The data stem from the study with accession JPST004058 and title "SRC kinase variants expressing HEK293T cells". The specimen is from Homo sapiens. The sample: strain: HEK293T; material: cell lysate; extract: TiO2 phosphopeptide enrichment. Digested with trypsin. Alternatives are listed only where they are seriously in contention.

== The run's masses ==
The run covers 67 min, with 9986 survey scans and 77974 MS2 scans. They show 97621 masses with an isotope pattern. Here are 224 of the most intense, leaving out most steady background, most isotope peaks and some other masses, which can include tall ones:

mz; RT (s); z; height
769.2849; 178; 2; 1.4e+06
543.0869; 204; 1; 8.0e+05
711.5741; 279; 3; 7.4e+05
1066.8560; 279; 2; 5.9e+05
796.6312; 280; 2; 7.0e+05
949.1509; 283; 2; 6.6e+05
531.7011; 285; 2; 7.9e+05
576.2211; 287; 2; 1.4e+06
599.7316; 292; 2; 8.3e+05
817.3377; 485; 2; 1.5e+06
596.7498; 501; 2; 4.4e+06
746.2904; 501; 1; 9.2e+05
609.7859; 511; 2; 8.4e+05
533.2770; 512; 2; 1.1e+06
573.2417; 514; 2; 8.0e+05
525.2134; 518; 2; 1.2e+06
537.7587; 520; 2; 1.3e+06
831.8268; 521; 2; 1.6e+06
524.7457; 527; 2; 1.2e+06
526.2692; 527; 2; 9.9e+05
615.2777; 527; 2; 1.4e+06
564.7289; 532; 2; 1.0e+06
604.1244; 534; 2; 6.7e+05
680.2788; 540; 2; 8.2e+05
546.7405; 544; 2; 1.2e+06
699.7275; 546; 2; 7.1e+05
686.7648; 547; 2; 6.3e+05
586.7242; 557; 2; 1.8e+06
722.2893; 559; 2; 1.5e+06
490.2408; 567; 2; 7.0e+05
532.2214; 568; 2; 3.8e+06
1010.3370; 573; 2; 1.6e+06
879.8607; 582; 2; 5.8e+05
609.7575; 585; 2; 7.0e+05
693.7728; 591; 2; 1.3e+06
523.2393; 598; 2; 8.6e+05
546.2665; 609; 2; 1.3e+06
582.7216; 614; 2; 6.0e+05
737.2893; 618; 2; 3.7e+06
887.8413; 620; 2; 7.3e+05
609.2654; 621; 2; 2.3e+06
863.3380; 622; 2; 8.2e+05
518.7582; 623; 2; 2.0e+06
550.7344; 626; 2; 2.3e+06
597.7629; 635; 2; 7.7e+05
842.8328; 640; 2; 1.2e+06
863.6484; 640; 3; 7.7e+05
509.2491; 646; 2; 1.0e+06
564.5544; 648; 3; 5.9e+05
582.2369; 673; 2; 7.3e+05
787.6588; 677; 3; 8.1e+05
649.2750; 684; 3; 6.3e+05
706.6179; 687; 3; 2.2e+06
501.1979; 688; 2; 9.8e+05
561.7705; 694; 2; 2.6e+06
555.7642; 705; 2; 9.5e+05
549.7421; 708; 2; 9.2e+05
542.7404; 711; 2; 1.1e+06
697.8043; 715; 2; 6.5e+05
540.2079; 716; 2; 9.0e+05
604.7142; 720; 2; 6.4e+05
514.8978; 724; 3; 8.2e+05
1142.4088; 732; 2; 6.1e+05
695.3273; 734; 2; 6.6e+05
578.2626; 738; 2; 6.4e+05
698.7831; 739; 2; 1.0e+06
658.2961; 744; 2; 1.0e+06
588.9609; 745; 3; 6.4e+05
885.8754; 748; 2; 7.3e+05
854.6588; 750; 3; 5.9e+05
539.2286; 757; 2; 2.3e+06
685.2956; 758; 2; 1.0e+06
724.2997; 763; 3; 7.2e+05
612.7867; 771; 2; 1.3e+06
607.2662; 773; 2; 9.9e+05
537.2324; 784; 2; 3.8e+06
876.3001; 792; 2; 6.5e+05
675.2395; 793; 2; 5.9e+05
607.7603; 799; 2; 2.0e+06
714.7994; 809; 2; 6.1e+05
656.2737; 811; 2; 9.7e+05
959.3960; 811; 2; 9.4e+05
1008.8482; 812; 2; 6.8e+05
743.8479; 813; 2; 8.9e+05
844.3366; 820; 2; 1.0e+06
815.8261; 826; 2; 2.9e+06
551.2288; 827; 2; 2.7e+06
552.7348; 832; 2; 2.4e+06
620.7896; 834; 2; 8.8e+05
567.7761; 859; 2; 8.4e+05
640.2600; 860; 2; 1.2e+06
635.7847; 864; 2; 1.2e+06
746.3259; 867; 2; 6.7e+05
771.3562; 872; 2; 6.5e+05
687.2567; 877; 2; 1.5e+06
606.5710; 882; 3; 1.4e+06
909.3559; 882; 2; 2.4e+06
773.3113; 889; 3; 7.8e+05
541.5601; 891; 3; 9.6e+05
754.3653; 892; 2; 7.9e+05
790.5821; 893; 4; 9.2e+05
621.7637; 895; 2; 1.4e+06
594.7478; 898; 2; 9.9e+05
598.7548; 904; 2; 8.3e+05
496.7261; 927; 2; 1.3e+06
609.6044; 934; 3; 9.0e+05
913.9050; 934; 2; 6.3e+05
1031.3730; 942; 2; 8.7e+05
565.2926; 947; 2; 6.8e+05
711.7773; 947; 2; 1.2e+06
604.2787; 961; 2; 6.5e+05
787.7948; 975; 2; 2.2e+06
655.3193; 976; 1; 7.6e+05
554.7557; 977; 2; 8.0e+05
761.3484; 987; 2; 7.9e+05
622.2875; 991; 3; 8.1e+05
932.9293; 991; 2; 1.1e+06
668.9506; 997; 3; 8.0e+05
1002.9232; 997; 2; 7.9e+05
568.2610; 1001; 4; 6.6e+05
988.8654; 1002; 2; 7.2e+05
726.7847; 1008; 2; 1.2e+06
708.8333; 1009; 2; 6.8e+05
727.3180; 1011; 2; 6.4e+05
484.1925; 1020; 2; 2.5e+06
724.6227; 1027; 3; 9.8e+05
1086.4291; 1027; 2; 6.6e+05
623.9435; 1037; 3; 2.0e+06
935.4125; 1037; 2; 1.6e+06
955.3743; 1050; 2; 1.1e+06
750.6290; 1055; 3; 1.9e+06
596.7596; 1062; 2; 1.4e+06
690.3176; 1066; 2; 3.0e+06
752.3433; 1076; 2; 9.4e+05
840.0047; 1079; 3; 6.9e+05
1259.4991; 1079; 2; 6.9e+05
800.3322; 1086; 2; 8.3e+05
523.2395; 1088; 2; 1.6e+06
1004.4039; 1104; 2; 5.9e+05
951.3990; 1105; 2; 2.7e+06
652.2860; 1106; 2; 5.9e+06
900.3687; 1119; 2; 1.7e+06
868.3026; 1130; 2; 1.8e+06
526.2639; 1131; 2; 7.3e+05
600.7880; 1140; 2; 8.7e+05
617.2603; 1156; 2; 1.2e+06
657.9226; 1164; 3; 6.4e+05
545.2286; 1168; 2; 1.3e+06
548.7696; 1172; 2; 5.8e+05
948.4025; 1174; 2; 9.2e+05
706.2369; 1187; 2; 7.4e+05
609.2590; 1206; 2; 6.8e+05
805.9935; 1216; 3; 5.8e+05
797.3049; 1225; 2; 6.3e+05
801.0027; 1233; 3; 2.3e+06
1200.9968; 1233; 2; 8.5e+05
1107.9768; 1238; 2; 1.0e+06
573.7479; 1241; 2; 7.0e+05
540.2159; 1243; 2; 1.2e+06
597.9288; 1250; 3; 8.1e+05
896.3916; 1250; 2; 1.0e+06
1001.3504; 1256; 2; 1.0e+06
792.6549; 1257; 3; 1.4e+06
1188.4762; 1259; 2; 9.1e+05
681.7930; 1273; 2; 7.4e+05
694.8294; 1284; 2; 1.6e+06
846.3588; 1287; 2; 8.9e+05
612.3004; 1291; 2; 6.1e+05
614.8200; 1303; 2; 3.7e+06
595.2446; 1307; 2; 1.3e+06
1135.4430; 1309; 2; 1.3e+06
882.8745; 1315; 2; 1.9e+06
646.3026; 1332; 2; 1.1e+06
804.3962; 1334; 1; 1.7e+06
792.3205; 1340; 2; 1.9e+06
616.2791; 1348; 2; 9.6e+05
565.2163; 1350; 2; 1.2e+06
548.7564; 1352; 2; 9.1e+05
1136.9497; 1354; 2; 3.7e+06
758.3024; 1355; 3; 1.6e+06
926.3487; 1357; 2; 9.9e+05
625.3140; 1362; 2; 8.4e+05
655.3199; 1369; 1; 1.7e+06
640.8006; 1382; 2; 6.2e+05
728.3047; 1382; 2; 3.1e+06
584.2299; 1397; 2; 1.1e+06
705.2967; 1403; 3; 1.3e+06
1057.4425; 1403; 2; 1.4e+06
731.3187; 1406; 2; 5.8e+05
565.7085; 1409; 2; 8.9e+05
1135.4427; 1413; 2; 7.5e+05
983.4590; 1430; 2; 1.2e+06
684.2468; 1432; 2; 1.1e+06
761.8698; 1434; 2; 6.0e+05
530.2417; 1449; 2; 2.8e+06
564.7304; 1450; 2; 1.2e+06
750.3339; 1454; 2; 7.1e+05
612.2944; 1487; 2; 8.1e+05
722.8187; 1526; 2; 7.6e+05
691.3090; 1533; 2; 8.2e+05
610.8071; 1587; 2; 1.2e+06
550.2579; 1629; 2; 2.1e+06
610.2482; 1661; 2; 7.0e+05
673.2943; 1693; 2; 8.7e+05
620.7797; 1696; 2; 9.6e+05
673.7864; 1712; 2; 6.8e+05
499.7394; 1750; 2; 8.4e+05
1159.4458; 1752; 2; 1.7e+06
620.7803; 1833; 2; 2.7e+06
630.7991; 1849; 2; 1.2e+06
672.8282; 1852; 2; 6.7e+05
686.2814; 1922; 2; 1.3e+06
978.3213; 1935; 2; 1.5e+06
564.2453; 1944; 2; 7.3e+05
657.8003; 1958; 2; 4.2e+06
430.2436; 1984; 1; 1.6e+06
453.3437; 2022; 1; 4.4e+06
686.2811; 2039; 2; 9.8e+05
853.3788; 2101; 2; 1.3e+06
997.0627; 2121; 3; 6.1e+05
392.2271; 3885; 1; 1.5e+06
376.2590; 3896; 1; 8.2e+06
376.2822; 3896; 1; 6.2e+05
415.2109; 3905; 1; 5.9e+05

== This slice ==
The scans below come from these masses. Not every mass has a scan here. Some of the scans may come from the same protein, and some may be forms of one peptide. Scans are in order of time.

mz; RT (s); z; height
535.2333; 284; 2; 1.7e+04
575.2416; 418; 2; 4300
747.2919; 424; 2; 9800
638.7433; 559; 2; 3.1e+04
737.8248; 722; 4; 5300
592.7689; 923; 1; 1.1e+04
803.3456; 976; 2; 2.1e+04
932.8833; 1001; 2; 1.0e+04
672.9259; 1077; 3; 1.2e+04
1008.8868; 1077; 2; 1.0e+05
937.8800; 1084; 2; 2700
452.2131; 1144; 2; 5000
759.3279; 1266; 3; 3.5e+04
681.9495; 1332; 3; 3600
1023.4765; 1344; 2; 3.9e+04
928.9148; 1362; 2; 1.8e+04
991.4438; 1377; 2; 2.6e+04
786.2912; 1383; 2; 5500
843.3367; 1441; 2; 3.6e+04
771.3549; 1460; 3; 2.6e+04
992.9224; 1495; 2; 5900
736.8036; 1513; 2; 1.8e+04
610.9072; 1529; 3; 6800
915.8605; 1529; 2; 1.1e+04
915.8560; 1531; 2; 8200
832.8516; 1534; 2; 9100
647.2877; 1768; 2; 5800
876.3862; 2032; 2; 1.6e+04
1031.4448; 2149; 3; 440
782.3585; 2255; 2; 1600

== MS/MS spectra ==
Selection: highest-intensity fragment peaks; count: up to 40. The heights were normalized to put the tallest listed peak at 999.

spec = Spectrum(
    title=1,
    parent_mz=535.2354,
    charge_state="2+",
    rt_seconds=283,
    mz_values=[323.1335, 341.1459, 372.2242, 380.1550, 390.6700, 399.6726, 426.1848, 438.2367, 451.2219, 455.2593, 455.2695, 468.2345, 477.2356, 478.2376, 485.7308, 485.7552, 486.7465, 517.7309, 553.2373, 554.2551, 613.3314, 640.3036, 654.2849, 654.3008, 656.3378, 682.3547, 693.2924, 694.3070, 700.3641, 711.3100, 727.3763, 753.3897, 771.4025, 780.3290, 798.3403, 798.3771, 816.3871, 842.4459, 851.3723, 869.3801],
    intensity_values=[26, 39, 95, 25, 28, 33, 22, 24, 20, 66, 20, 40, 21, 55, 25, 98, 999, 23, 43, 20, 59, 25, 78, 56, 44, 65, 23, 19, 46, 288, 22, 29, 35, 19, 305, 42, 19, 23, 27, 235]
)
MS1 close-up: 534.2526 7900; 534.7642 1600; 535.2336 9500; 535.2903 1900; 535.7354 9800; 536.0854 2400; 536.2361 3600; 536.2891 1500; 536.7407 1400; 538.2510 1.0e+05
Best hit: EAASGTT(ph)PQK [0.99]
From: Treacle protein (TCOF1, Q13428)
Marked peaks:
b4-H2O: 341.1459
y3: 372.2242
y7-H2O²⁺: 390.6700
y7²⁺: 399.6726
y8-H2O²⁺: 426.1848
y4-H3PO4: 455.2593
y4: 553.2373
y6-H3PO4: 613.3314
y5: 654.2849
y6-H2O: 693.2924
y7-H3PO4: 700.3641
y6: 711.3100
y8-H3PO4: 771.4025
y7-H2O: 780.3290
y7: 798.3403
y9-H3PO4: 842.4459
y8-H2O: 851.3723
y8: 869.3801

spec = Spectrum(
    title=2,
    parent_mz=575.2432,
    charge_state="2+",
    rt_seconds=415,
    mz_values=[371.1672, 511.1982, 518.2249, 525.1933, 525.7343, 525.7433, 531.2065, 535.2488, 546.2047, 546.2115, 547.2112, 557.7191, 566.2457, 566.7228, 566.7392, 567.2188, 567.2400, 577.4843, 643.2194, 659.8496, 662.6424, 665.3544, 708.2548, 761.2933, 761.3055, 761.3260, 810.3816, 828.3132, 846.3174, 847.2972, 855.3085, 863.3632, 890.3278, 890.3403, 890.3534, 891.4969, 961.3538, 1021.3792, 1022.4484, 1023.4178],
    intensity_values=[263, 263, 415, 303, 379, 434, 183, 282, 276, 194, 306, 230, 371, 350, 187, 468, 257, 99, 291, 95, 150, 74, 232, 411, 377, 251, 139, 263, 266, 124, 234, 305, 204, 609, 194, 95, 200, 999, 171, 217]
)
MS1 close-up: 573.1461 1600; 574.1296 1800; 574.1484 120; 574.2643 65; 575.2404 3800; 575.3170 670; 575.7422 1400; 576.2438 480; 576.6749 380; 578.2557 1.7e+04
Best hit: KMETNY(ph)QR [0.99]
From: Elongator complex protein 1 (ELP1, O95163)
Marked peaks:
y7²⁺: 511.1982
y3: 546.2047
parent-NH3²⁺: 566.7228
y4-NH3: 643.2194
y5: 761.2933
b6: 847.2972
y6: 890.3403
y7: 1021.3792

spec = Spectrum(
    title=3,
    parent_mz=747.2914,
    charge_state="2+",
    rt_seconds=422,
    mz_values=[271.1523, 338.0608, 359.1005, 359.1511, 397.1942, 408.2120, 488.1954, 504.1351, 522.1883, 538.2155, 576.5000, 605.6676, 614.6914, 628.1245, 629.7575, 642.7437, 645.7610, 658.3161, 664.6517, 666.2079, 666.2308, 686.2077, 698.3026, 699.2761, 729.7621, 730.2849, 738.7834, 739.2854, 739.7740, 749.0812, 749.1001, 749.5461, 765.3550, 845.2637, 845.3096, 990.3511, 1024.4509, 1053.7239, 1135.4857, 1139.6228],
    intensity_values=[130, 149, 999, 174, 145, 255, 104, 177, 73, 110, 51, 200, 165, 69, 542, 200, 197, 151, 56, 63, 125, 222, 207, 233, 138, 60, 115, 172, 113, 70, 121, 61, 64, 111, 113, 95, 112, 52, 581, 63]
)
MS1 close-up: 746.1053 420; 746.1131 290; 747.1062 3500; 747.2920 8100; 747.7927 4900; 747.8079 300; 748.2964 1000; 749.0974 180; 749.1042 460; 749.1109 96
Best hit: RGGHQNNY(ph)KPY(ph) [0.90]
From: Isoform 3 of Heterogeneous nuclear ribonucleoprotein A/B (HNRNPAB, Q99729-3) (or a close relative)
Marked peaks:
b3: 271.1523
y2: 359.1005
b4: 408.2120
parent-H3PO4²⁺: 698.3026
parent-NH3²⁺: 738.7834
parent-NH3²⁺ M+1: 739.2854
b8-NH3: 990.3511
b9: 1135.4857

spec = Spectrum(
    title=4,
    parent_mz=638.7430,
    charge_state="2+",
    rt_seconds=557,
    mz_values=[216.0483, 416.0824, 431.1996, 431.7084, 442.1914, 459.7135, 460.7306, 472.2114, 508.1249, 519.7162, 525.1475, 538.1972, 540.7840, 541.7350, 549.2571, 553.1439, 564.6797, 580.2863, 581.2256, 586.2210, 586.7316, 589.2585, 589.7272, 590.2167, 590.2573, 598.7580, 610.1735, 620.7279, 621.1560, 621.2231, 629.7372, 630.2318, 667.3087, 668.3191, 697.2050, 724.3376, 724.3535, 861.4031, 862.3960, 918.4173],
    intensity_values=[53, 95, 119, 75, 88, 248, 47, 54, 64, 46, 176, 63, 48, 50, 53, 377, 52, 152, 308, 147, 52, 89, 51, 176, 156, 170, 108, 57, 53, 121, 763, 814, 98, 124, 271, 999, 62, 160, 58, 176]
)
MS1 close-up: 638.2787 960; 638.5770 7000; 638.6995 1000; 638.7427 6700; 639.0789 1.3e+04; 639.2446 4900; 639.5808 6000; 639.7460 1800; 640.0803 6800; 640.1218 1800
Best hit: DY(ph)GHGSYGGQR [0.99]
From: DBIRD complex subunit ZNF326 (ZNF326, Q5BKZ1)
Marked peaks:
b3: 416.0824
y8²⁺: 431.1996
y9²⁺: 459.7135
a4: 525.1475
b4: 553.1439
y5: 580.2863
y10²⁺: 581.2256
b5: 610.1735
parent-H2O²⁺: 629.7372
parent-NH3²⁺: 630.2318
y6: 667.3087
b6: 697.2050
y7: 724.3376
y8: 861.4031
y9: 918.4173

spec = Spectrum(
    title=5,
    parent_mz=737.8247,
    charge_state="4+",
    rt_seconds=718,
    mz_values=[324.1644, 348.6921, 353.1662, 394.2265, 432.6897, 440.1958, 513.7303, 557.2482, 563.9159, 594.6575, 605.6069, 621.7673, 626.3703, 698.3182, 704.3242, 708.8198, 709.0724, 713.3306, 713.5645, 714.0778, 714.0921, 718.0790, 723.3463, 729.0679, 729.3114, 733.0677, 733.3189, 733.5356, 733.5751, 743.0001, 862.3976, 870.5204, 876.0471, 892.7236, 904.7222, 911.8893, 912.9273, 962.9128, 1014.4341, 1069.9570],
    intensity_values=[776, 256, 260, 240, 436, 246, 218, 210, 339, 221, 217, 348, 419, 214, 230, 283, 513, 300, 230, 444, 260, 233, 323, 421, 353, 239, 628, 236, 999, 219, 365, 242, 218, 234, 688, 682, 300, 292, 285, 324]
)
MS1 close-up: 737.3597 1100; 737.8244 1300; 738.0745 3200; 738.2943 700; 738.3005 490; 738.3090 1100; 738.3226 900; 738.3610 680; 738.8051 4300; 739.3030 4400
Best hit: VHSPSSQSSETDQENEREQS(ph)PEKPR [0.90]
From: Msx2-interacting protein (SPEN, Q96T58)
Marked peaks:
b3: 324.1644
b10²⁺: 513.7303
b12²⁺: 621.7673
y5: 626.3703
parent-H3PO4⁴⁺: 713.3306
b7: 723.3463
parent-H2O⁴⁺: 733.3189
parent-NH3⁴⁺: 733.5751
y23³⁺: 904.7222
y15-H3PO4²⁺: 912.9273
b18²⁺: 1014.4341
y17²⁺: 1069.9570

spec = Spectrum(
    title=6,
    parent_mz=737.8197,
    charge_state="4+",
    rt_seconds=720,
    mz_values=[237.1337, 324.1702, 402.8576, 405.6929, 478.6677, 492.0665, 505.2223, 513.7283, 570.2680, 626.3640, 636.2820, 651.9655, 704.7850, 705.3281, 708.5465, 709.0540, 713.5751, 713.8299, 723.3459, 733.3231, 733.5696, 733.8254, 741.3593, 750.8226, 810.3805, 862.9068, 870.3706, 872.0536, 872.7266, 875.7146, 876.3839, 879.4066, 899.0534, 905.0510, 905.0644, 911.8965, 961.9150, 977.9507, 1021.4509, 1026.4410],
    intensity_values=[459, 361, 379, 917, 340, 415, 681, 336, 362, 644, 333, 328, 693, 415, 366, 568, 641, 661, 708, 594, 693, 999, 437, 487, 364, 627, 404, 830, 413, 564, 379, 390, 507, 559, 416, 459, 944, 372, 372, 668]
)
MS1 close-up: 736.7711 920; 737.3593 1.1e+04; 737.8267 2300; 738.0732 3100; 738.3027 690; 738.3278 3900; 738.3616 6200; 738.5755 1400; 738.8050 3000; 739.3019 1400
The same precursor as scan 5 and at about the same time. Shared peaks include that scan's b3, b7, b10²⁺ and y5.
Best hit: VHSPSSQSSETDQENEREQS(ph)PEKPR [0.85]
From: Msx2-interacting protein (SPEN, Q96T58)
Marked peaks:
b2: 237.1337
b3: 324.1702
y9³⁺: 402.8576
b8²⁺: 405.6929
b10-NH3²⁺: 505.2223
b10²⁺: 513.7283
y5: 626.3640
b7-H2O: 705.3281
b7: 723.3459
parent-H2O⁴⁺: 733.3231
parent-NH3⁴⁺: 733.5696
parent-NH3⁴⁺ M+1: 733.8254
b8: 810.3805
y22³⁺: 875.7146
b9-H2O: 879.4066
y15²⁺: 961.9150
b10: 1026.4410

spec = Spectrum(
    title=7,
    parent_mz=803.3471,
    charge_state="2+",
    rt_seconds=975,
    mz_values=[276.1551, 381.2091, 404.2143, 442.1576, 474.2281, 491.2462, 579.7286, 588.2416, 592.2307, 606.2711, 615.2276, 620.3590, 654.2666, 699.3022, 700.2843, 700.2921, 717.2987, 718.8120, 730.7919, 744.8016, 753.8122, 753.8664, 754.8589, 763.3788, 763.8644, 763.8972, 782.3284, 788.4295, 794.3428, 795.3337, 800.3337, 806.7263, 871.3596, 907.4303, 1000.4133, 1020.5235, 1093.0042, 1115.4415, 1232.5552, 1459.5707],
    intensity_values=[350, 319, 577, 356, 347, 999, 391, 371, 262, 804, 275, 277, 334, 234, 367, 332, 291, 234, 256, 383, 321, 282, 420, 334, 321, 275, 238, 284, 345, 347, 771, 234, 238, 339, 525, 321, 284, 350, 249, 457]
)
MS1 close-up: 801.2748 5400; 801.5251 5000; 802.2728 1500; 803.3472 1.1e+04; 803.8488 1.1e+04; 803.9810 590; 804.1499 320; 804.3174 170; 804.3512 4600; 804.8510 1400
Best hit: GRY(ph)EITAEDSQEK [0.95]
From: Phosphorylated adapter RNA export protein (PHAX, Q9H814)
Marked peaks:
y2: 276.1551
y3: 404.2143
y4: 491.2462
y5: 606.2711
y6-H2O: 717.2987
b6-H2O: 782.3284
parent-H2O²⁺: 794.3428
b6: 800.3337
b8: 1000.4133
b9: 1115.4415
b12: 1459.5707

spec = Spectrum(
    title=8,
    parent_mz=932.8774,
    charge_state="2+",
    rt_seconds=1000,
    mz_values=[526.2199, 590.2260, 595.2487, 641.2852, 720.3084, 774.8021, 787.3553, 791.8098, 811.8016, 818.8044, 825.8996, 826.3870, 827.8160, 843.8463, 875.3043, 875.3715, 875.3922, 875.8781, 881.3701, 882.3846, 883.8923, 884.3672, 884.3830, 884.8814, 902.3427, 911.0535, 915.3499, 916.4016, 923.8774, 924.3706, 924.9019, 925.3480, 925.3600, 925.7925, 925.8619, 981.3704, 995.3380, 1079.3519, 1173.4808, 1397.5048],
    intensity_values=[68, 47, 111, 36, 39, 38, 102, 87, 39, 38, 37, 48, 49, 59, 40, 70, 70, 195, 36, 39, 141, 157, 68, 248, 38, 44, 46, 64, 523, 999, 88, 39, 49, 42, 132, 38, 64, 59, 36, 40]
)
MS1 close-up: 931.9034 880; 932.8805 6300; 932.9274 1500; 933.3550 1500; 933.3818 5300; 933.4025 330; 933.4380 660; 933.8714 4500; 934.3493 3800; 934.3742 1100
Best hit: QIS(ph)EDSERTGGS(ph)PSVR [0.25]; alternatively QIS(ph)EDSERTGGSPS(ph)VR [0.10]; alternatively QISEDS(ph)ERTGGS(ph)PSVR [0.05]; alternatively QISEDSERTGGS(ph)PS(ph)VR [0.05]
The doubt is over which residue is modified.
From: Msx2-interacting protein (SPEN, Q96T58), if the peptide is right
Marked peaks (top candidate):
parent-H3PO4²⁺: 883.8923
parent-H2O²⁺: 923.8774
parent-NH3²⁺: 924.3706

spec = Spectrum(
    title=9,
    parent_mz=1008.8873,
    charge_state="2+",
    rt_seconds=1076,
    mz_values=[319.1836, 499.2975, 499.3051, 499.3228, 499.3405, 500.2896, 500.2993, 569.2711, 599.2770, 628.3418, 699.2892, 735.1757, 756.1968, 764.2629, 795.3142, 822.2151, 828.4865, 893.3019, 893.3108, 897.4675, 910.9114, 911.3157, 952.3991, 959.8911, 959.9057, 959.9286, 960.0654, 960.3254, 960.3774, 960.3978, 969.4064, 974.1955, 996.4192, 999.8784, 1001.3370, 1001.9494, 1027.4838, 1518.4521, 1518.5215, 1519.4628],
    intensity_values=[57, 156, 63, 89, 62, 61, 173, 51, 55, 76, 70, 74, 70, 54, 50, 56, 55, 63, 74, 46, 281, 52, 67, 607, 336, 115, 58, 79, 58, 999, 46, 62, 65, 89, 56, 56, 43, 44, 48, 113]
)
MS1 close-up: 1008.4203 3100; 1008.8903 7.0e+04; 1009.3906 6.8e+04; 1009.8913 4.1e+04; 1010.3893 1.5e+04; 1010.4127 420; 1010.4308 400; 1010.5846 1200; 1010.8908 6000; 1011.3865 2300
Best hit: (pyro)-QAREES(ph)EES(ph)EAEPVQR [0.90]
From: HIRA-interacting protein 3 (HIRIP3, Q9BW71)
Marked peaks:
y4: 499.2975
y5: 628.3418
b6: 764.2629
b7-H3PO4: 795.3142
b7: 893.3019
parent-H3PO4²⁺: 959.8911
parent-H2O²⁺: 999.8784
b12: 1518.4521

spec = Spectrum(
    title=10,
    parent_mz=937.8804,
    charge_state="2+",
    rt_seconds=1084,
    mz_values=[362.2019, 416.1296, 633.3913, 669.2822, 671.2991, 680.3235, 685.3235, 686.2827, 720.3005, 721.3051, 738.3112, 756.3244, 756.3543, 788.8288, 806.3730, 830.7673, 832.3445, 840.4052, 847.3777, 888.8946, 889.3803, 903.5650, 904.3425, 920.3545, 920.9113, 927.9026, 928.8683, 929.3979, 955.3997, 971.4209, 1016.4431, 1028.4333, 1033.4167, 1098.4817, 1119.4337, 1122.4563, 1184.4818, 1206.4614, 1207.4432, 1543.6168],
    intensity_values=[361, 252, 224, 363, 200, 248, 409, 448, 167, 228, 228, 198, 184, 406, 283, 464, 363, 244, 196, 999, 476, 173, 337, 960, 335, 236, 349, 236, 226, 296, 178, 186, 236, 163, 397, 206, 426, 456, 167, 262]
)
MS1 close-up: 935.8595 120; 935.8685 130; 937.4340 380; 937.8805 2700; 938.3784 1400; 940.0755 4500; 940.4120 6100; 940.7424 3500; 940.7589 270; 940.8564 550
Best hit: LSSSMYSSQGS(ph)SGSSQSK [0.70]; alternatively LSSSMYSSQGSS(ph)GSSQSK [0.10]; alternatively LSSSMYSSQGSSGSS(ph)QSK [0.05]; alternatively LSSSMYSSQGSSGS(ph)SQSK [0.05]
The doubt is over which residue is modified.
From: Mediator of RNA polymerase II transcription subunit 1 (MED1, Q15648)
Marked peaks (top candidate):
y3: 362.2019
b6: 669.2822
y7: 680.3235
b7-H2O: 738.3112
b7: 756.3244
y16-H3PO4²⁺: 788.8288
y9-H3PO4: 806.3730
y17-H3PO4²⁺: 832.3445
parent-H3PO4²⁺: 888.8946
y9: 904.3425
parent-H2O²⁺: 928.8683
b9: 971.4209
b10: 1028.4333
y11: 1119.4337
b12-H3PO4: 1184.4818
y12: 1206.4614
b16-H3PO4: 1543.6168

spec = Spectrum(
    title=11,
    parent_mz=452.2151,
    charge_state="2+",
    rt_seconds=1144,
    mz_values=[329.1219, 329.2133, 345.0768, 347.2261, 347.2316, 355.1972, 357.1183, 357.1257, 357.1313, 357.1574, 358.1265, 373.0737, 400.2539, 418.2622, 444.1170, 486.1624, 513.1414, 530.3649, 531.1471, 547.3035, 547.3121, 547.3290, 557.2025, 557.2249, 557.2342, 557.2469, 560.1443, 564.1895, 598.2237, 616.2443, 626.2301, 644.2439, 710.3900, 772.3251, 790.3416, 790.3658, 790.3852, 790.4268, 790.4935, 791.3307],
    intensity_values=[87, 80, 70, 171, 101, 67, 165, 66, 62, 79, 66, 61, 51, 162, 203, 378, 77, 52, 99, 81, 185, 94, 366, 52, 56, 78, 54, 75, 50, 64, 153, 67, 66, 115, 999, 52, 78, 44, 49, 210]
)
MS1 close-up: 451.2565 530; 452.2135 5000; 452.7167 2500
Best hit: IY(ph)EASIK [0.99]
From: AT-rich interactive domain-containing protein 4A (ARID4A, P29374)
Marked peaks:
a2: 329.1219
y3-H2O: 329.2133
y3: 347.2316
b2: 357.1183
y4-H2O: 400.2539
y4: 418.2622
internal Y(ph)EA: 444.1170
b3: 486.1624
internal Y(ph)EAS: 531.1471
y5: 547.3121
b4: 557.2025
a5: 616.2443
b5-H2O: 626.2301
b5: 644.2439
y6-H2O: 772.3251
y6: 790.3416

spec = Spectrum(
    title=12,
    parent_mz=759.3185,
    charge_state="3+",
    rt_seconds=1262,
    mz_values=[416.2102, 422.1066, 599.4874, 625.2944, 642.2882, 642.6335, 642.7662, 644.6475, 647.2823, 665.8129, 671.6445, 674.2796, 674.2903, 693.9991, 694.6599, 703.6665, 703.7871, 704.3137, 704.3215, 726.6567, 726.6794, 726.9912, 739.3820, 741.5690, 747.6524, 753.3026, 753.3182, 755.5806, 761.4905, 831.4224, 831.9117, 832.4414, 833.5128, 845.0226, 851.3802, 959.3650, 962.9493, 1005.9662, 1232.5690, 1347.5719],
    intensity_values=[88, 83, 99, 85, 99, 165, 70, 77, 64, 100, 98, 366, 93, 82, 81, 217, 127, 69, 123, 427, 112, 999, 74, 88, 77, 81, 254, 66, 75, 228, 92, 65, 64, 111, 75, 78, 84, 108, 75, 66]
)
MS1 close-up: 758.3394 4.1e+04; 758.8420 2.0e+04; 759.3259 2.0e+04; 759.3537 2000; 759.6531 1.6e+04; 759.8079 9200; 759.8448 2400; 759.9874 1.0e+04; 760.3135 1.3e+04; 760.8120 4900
Best hit: S(ph)PSHSSSNRPFT(ph)PPTSTGGSK [0.15]; alternatively S(ph)PSHS(ph)SSNRPFTPPTSTGGSK [0.10]; alternatively S(ph)PS(ph)HSSSNRPFTPPTSTGGSK [0.05]; alternatively S(ph)PSHSS(ph)SNRPFTPPTSTGGSK [0.05]
The doubt is over which residue is modified.
From: Mediator of RNA polymerase II transcription subunit 1 (MED1, Q15648), if the peptide is right
Marked peaks (top candidate):
y9²⁺: 416.2102
y18³⁺: 642.2882
b12-H3PO4²⁺: 674.2796
parent-H3PO4³⁺: 726.6567
parent-H3PO4³⁺ M+1: 726.9912
parent-H2O³⁺: 753.3182
y9: 831.4224
y18²⁺: 962.9493
y20-H3PO4²⁺: 1005.9662
b12-H3PO4: 1347.5719

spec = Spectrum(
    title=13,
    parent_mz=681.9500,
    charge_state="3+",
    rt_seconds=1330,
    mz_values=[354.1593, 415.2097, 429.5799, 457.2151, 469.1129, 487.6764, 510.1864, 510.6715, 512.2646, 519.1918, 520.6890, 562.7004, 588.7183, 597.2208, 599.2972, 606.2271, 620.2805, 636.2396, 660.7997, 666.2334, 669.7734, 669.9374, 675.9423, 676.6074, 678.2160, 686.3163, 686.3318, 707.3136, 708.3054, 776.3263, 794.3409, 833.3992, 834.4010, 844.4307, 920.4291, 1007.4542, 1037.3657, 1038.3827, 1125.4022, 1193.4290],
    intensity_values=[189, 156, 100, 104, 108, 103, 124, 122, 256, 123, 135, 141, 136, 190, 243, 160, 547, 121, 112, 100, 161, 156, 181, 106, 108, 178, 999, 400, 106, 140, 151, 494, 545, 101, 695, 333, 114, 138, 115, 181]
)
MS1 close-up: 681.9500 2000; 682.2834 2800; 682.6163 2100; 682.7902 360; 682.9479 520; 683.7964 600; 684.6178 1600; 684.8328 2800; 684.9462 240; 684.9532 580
Best hit: GRENYSSY(ph)SSFSSPHMK [0.70]; alternatively GRENYSS(ph)YSSFSSPHMK [0.25]
The doubt is over which residue is modified.
From: DBIRD complex subunit ZNF326 (ZNF326, Q5BKZ1)
Marked peaks (top candidate):
b6²⁺: 354.1593
y3: 415.2097
b4: 457.2151
b8-H2O²⁺: 510.1864
b8-NH3²⁺: 510.6715
y4: 512.2646
b8²⁺: 519.1918
b9²⁺: 562.7004
b10-H2O²⁺: 597.2208
y5: 599.2972
b10²⁺: 606.2271
b5: 620.2805
parent-H2O³⁺: 675.9423
y6: 686.3318
b6: 707.3136
b7-H2O: 776.3263
b7: 794.3409
y7: 833.3992
y8: 920.4291
y9: 1007.4542
b8: 1037.3657
b10-H2O: 1193.4290

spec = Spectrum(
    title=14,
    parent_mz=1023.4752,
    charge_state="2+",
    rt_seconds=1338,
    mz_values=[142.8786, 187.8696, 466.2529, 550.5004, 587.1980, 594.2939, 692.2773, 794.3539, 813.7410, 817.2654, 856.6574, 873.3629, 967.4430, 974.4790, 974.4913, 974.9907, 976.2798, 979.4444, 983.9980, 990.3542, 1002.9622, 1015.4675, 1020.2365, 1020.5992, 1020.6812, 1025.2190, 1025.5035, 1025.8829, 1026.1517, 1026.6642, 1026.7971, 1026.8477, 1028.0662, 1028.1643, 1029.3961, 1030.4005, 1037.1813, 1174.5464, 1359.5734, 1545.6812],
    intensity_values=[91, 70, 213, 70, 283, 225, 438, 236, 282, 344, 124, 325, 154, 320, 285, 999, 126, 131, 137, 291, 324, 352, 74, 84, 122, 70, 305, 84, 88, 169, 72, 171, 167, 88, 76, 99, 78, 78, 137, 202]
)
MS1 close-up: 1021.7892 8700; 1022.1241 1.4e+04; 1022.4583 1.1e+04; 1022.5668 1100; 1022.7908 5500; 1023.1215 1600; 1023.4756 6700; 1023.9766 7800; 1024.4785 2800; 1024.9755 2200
Best hit: no confident match

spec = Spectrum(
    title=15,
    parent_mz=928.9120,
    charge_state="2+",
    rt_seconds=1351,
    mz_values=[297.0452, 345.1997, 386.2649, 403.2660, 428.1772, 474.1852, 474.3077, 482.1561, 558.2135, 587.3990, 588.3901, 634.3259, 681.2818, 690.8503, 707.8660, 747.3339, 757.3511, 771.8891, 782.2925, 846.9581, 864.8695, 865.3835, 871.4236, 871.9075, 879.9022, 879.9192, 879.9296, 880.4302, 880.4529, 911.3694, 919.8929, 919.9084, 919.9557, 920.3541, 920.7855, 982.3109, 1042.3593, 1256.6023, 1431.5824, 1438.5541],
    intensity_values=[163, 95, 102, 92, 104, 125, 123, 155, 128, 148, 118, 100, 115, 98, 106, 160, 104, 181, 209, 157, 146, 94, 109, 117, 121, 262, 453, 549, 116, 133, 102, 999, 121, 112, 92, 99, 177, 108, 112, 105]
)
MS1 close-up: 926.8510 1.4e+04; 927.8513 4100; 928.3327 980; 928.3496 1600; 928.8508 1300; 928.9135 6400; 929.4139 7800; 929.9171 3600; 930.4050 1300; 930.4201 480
Best hit: ESEQES(ph)EEEILAQKK [0.90]
From: HIRA-interacting protein 3 (HIRIP3, Q9BW71)
Marked peaks:
y3: 403.2660
b4: 474.1852
y4: 474.3077
y5: 587.3990
y12-H2O²⁺: 747.3339
y13-H3PO4²⁺: 771.8891
parent-H3PO4²⁺: 879.9192
parent-H2O²⁺: 919.9084

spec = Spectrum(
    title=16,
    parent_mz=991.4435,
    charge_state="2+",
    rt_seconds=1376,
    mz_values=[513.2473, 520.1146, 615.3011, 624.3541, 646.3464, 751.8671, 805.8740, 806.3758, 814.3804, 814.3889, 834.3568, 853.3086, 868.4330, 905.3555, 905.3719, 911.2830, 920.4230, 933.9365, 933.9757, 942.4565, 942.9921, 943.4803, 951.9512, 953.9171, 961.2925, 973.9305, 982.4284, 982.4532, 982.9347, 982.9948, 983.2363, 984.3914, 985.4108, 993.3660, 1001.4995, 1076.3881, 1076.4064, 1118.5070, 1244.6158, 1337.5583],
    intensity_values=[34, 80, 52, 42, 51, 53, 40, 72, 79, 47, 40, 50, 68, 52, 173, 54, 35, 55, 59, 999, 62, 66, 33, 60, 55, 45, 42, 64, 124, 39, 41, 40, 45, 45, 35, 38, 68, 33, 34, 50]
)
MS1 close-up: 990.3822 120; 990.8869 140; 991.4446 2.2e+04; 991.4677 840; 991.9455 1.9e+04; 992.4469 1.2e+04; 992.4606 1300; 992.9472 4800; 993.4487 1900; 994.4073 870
Best hit: GSLGS(ph)QGAKDEPEEELQK [0.45]; alternatively GS(ph)LGSQGAKDEPEEELQK [0.10]
The doubt is over which residue is modified.
From: Treacle protein (TCOF1, Q13428), if the peptide is right
Marked peaks (top candidate):
y5: 646.3464
y14²⁺: 834.3568
parent-H3PO4²⁺: 942.4565
y17-H2O²⁺: 953.9171
parent-H2O²⁺: 982.4284
parent-NH3²⁺: 982.9347
y10: 1244.6158

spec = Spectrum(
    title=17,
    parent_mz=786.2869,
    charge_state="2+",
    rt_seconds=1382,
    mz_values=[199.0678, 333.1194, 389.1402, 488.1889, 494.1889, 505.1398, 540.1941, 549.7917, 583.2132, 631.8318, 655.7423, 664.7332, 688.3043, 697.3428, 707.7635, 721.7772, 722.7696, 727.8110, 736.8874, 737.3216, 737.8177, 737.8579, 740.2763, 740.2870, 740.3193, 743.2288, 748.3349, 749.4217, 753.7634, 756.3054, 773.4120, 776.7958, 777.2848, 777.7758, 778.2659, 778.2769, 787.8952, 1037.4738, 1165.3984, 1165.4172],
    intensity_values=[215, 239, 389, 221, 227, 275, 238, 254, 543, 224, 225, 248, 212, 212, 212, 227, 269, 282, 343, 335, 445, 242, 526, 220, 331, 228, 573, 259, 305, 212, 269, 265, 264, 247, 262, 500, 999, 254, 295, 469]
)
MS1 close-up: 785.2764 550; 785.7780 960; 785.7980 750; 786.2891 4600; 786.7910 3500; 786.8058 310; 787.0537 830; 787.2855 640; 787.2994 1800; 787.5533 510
Best hit: ENYSSY(ph)SSFSSPH [0.25]; alternatively ENYSS(ph)YSSFSSPH [0.05]
The doubt is over which residue is modified.
From: DBIRD complex subunit ZNF326 (ZNF326, Q5BKZ1), if the peptide is right
Marked peaks (top candidate):
b3-H2O: 389.1402
b4: 494.1889
y10²⁺: 583.2132
y11-H2O²⁺: 655.7423
y11²⁺: 664.7332
y12²⁺: 721.7772
y7: 748.3349
parent-H2O²⁺: 777.2848
parent-NH3²⁺: 777.7758
y10: 1165.4172

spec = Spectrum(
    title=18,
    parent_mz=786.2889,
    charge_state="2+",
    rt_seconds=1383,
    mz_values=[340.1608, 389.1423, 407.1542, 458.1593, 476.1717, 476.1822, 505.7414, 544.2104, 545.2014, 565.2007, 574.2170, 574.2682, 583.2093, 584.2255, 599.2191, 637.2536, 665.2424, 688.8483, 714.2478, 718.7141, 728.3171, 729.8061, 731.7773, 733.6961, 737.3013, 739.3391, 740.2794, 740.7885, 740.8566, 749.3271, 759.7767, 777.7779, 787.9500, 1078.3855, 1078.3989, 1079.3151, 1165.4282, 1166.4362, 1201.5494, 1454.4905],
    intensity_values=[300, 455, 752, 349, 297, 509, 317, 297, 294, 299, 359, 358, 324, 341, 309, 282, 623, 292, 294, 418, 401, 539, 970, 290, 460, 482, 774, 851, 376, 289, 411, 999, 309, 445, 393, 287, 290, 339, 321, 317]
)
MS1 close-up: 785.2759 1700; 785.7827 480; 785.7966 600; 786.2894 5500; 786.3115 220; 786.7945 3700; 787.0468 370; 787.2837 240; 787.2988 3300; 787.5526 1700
Best hit: ENYSSY(ph)SSFSSPH [0.25]; alternatively ENYSSYS(ph)SFSSPH [0.15]
The doubt is over which residue is modified.
From: DBIRD complex subunit ZNF326 (ZNF326, Q5BKZ1), if the peptide is right
Marked peaks (top candidate):
y3: 340.1608
b3-H2O: 389.1423
b3: 407.1542
b4-H2O: 476.1822
y10-H2O²⁺: 574.2170
y5: 574.2682
y10²⁺: 583.2093
parent-H3PO4²⁺: 737.3013
parent-NH3²⁺: 777.7779
y9: 1078.3855
y10: 1165.4282
y10 M+1: 1166.4362

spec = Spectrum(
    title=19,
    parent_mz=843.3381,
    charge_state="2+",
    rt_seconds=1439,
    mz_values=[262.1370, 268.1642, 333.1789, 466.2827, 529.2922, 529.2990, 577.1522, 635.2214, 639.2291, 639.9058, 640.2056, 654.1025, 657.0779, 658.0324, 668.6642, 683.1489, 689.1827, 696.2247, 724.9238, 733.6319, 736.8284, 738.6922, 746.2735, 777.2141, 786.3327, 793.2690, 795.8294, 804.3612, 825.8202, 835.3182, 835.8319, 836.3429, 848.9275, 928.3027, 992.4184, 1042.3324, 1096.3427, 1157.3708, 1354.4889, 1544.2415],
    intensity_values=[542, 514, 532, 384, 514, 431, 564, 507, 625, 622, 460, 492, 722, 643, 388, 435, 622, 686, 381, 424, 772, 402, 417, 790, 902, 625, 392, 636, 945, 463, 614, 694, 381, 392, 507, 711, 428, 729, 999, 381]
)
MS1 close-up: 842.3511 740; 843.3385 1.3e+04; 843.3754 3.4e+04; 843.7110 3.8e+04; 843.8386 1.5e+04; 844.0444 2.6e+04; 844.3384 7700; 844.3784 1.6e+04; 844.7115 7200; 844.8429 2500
Best hit: DRY(ph)Y(ph)GINDPVADK [0.90]
From: Pre-mRNA-splicing factor RBM22 (RBM22, Q9NW64)
Marked peaks:
y2: 262.1370
y3: 333.1789
y5: 529.2990
b6: 928.3027
b7: 1042.3324
b8: 1157.3708

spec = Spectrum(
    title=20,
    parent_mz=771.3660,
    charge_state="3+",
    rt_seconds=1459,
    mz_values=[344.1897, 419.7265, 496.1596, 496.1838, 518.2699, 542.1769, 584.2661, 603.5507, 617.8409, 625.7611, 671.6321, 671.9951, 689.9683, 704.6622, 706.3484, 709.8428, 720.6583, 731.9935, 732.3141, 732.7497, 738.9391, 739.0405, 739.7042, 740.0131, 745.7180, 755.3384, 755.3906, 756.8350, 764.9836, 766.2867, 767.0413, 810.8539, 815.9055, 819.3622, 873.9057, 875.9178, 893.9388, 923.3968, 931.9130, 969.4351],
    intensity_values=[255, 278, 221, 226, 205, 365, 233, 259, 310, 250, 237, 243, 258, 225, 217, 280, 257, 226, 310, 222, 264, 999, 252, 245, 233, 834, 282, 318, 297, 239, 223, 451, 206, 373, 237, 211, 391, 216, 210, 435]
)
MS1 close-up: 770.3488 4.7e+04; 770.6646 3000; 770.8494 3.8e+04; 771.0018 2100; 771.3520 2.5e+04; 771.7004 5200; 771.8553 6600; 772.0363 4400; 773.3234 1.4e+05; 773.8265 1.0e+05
Best hit: SLVHEVGKPPQDVTDDS(ph)PPSK [0.45]; alternatively SLVHEVGKPPQDVT(ph)DDSPPSK [0.05]
The doubt is over which residue is modified.
From: Msx2-interacting protein (SPEN, Q96T58), if the peptide is right
Marked peaks (top candidate):
y11-H2O²⁺: 625.7611
y18³⁺: 671.6321
y19³⁺: 704.6622
y16²⁺: 873.9057
b17-H3PO4²⁺: 893.9388

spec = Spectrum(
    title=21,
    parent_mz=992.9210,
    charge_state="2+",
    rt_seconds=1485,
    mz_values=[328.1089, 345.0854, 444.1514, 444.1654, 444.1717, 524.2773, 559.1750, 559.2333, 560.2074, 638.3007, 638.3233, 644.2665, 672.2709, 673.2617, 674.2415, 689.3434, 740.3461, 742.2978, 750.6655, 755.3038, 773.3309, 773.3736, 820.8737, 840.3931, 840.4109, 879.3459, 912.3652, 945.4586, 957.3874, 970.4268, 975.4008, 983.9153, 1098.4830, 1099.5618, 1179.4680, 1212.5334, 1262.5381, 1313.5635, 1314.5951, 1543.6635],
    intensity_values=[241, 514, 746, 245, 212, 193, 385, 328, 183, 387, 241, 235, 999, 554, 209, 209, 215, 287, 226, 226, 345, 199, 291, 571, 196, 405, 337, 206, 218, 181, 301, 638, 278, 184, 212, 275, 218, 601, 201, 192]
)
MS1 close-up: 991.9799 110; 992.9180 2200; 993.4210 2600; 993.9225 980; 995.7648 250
Best hit: TY(ph)VDLTNEETTDSTTSK [0.99]
From: Tyrosyl-DNA phosphodiesterase 2 (TDP2, O95551)
Marked peaks:
b2: 345.0854
b3: 444.1514
b4: 559.1750
y6: 638.3007
a5: 644.2665
b5: 672.2709
b6-H2O: 755.3038
y15²⁺: 820.8737
y8: 840.3931
parent-H2O²⁺: 983.9153
y10: 1098.4830
y11: 1212.5334
y12: 1313.5635

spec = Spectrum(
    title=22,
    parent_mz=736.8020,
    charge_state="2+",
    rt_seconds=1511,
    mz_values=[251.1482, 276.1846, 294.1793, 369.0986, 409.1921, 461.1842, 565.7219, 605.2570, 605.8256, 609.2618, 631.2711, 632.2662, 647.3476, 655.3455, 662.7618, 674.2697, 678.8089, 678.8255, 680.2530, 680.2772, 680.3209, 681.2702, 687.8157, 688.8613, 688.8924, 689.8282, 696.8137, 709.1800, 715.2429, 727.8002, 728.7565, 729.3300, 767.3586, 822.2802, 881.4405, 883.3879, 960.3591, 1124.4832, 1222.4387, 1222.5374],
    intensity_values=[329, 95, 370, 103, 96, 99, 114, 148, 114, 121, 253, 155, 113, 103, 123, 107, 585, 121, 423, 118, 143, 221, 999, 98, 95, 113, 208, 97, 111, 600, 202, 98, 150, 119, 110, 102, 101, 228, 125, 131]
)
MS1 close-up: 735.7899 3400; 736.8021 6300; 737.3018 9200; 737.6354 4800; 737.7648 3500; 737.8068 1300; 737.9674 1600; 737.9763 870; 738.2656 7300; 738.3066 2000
Best hit: IHS(ph)SSDDEIDFK [0.35]; alternatively IHSS(ph)SDDEIDFK [0.30]; alternatively IHSSS(ph)DDEIDFK [0.25]
The doubt is over which residue is modified.
From: Serine/threonine-protein phosphatase 6 regulatory subunit 3 (PPP6R3, Q5H9R7)
Marked peaks (top candidate):
b2: 251.1482
y2: 294.1793
b6-H3PO4: 609.2618
y11-H3PO4²⁺: 631.2711
y11²⁺: 680.2530
y10: 1222.4387

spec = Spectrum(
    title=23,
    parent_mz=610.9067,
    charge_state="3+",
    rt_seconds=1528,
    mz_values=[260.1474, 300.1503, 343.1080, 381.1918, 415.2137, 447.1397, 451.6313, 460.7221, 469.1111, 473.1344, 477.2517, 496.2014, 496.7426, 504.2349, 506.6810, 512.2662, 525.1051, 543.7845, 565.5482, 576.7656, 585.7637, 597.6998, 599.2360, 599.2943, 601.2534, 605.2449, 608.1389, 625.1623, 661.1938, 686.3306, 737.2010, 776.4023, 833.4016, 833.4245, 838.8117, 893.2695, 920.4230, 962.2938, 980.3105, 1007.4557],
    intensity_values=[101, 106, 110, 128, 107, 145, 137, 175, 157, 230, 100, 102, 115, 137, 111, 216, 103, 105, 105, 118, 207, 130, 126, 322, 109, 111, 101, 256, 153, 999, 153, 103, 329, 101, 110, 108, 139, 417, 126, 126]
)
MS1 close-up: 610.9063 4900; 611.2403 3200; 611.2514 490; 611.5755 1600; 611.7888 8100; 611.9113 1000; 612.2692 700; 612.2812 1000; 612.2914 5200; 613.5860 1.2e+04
Best hit: ENY(ph)SSYSSFSSPHMK [0.85]; alternatively ENYS(ph)SYSSFSSPHMK [0.10]
The doubt is over which residue is modified.
From: DBIRD complex subunit ZNF326 (ZNF326, Q5BKZ1)
Marked peaks (top candidate):
y5²⁺: 300.1503
y3: 415.2137
y8²⁺: 460.7221
b3-H2O: 469.1111
y9²⁺: 504.2349
y4: 512.2662
y10-H2O²⁺: 576.7656
y10²⁺: 585.7637
y5: 599.2943
b5: 661.1938
y6: 686.3306
y7: 833.4016
b7-H2O: 893.2695
y8: 920.4230
b8-H2O: 980.3105
y9: 1007.4557

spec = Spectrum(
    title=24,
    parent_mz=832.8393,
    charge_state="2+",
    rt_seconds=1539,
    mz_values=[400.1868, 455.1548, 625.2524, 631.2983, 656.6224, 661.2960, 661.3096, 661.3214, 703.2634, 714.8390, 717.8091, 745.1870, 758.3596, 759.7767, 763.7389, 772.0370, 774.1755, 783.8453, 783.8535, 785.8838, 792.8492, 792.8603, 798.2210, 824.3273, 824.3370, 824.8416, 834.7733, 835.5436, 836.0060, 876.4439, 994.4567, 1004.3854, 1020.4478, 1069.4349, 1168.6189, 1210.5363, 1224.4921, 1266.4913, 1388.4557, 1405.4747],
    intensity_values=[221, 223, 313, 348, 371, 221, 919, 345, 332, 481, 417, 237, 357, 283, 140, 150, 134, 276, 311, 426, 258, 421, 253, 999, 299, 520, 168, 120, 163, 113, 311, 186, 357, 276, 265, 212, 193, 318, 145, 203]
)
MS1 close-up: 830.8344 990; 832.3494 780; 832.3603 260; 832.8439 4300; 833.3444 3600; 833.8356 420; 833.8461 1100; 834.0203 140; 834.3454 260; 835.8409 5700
Best hit: RQDFNPC(cam)EY(ph)DLK [0.90]
From: Tether containing UBX domain for GLUT4 (ASPSCR1, Q9BZE9)
Marked peaks:
b3: 400.1868
b5: 661.3096
internal PC(cam)EY(ph)D: 745.1870
b6: 758.3596
b11²⁺: 759.7767
parent-H3PO4²⁺: 783.8535
parent-NH3²⁺: 824.3273
y7: 1004.3854
b10-NH3: 1388.4557
b10: 1405.4747

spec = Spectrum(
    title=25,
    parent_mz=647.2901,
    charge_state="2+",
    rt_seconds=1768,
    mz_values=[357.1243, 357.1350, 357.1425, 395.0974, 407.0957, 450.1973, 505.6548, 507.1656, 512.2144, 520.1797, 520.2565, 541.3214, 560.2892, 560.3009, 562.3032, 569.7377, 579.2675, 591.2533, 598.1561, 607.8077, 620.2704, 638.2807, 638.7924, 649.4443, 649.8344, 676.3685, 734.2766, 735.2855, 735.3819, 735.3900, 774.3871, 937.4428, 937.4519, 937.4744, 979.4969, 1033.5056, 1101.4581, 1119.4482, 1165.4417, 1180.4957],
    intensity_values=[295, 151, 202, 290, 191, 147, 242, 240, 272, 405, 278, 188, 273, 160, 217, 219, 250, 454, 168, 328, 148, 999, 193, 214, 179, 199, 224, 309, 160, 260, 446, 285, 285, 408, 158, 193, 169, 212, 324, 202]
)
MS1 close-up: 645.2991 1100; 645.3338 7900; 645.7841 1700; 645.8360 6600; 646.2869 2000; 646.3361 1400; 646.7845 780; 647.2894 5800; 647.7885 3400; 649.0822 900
Best hit: IY(ph)YVDHFTR [0.99]
From: E3 ubiquitin-protein ligase Itchy homolog (ITCH, Q96J02)
Marked peaks:
b2: 357.1243
b3: 520.1797
y4: 560.2892
parent-H2O²⁺: 638.2807
b5: 734.2766
y6: 774.3871
y7: 937.4519
b8-H2O: 1101.4581
b8: 1119.4482
y8: 1180.4957

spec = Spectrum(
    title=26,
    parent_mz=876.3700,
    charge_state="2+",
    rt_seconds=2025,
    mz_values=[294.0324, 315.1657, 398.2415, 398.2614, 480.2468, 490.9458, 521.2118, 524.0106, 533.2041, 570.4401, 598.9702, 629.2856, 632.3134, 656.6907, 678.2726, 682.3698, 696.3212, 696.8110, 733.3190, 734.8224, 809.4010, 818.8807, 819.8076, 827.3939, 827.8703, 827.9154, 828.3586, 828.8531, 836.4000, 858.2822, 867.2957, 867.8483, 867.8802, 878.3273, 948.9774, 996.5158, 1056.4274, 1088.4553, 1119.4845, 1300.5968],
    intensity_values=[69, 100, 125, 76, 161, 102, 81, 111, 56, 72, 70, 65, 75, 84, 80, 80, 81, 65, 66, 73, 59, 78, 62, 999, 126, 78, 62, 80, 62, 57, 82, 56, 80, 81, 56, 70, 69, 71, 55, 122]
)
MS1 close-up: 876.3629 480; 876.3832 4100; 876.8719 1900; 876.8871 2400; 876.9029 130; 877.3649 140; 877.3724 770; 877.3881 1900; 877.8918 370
Best hit: RESC(cam)GSS(ph)VLTDFEGK [0.35]; alternatively RESC(cam)GS(ph)SVLTDFEGK [0.30]; alternatively RES(ph)C(cam)GSSVLTDFEGK [0.25]
The doubt is over which residue is modified.
From: Zinc finger protein 185 (ZNF185, O15231)
Marked peaks (top candidate):
y3-H2O: 315.1657
y4: 480.2468
b4: 533.2041
y6: 696.3212
y7: 809.4010
parent-H3PO4²⁺: 827.3939
parent-NH3²⁺: 867.8483
b9: 1056.4274

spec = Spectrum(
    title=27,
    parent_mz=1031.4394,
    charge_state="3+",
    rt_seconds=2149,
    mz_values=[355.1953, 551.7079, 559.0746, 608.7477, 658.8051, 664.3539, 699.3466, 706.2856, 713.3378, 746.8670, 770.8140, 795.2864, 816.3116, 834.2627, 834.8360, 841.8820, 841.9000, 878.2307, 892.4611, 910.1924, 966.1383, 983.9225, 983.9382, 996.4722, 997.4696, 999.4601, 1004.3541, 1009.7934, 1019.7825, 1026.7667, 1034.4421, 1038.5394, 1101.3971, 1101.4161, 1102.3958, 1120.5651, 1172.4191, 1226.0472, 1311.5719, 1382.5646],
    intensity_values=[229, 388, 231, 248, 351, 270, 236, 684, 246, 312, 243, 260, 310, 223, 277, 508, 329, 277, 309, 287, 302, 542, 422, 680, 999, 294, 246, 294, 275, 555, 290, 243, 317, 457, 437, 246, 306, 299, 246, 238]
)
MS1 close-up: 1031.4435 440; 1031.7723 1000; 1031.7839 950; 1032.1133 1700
Best hit: unidentified

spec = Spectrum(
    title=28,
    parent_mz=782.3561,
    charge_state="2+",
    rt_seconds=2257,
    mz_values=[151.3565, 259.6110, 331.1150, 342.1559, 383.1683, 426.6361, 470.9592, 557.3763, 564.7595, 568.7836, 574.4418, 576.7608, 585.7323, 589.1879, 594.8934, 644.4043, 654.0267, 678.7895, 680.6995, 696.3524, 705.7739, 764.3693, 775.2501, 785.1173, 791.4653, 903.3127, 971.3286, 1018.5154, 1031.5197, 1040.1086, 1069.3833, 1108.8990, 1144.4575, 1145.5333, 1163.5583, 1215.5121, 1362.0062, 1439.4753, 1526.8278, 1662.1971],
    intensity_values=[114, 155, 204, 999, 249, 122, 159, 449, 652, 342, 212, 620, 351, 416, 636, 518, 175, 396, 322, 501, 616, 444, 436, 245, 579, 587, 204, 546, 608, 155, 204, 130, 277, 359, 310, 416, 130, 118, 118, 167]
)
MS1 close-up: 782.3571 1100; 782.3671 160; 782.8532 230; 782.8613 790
Best hit: ESGQQY(ph)FSIISPK [0.85]
From: Uncharacterized protein C1orf50 (C1orf50, Q9BV19)
Marked peaks:
y5: 557.3763
y6: 644.4043
y7: 791.4653
y9-NH3: 1145.5333
b10-H2O: 1215.5121

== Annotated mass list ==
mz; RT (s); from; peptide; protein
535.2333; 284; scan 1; EAASGTT(ph)PQK; TCOF1
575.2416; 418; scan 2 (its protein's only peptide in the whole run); KMETNY(ph)QR; ELP1 (rests on one peptide)
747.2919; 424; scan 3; RGGHQNNY(ph)KPY(ph); HNRNPAB (or a close relative)
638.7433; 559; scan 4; DY(ph)GHGSYGGQR; ZNF326
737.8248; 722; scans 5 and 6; VHSPSSQSSETDQENEREQS(ph)PEKPR; SPEN
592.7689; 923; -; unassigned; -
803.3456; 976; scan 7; GRY(ph)EITAEDSQEK; PHAX
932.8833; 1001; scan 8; QIS(ph)EDSERTGGS(ph)PSVR (only a guess); SPEN, if the peptide is right
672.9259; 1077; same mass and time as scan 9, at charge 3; (pyro)-QAREES(ph)EES(ph)EAEPVQR; HIRIP3
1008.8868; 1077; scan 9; (pyro)-QAREES(ph)EES(ph)EAEPVQR; HIRIP3
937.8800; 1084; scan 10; LSSSMYSSQGS(ph)SGSSQSK (site uncertain); MED1
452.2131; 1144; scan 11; IY(ph)EASIK; ARID4A
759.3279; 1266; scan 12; S(ph)PSHSSSNRPFT(ph)PPTSTGGSK (only a guess); MED1, if the peptide is right
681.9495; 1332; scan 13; GRENYSSY(ph)SSFSSPHMK (site uncertain); ZNF326
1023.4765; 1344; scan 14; unassigned; -
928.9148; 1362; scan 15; ESEQES(ph)EEEILAQKK; HIRIP3
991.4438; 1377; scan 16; GSLGS(ph)QGAKDEPEEELQK (only a guess); TCOF1, if the peptide is right
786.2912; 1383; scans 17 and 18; ENYSSY(ph)SSFSSPH (only a guess); ZNF326, if the peptide is right
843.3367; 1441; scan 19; DRY(ph)Y(ph)GINDPVADK; RBM22
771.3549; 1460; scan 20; SLVHEVGKPPQDVTDDS(ph)PPSK (only a guess); SPEN, if the peptide is right
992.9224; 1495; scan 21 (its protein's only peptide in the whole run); TY(ph)VDLTNEETTDSTTSK; TDP2 (rests on one peptide)
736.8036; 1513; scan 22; IHS(ph)SSDDEIDFK (site uncertain); PPP6R3
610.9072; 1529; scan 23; ENY(ph)SSYSSFSSPHMK (site uncertain); ZNF326
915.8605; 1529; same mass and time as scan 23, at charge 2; ENY(ph)SSYSSFSSPHMK (site uncertain); ZNF326
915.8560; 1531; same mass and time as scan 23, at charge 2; ENY(ph)SSYSSFSSPHMK (site uncertain); ZNF326
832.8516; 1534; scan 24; RQDFNPC(cam)EY(ph)DLK; ASPSCR1
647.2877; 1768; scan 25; IY(ph)YVDHFTR; ITCH
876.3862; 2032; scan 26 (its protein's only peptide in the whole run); RESC(cam)GSS(ph)VLTDFEGK (site uncertain); ZNF185 (rests on one peptide)
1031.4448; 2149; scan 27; unassigned; -
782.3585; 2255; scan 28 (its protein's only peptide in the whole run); ESGQQY(ph)FSIISPK; C1orf50 (rests on one peptide)

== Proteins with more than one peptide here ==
- Scans 4, 13 and 23: 3 peptides of DBIRD complex subunit ZNF326 (ZNF326, Q5BKZ1). These scans cover residues 37-47 and 150-166 of its 582 residues. Scans 17 and 18 may belong here too.
- Scans 9 and 15: 2 peptides of HIRA-interacting protein 3 (HIRIP3, Q9BW71). These scans cover residues 191-206 and 222-236 of its 556 residues.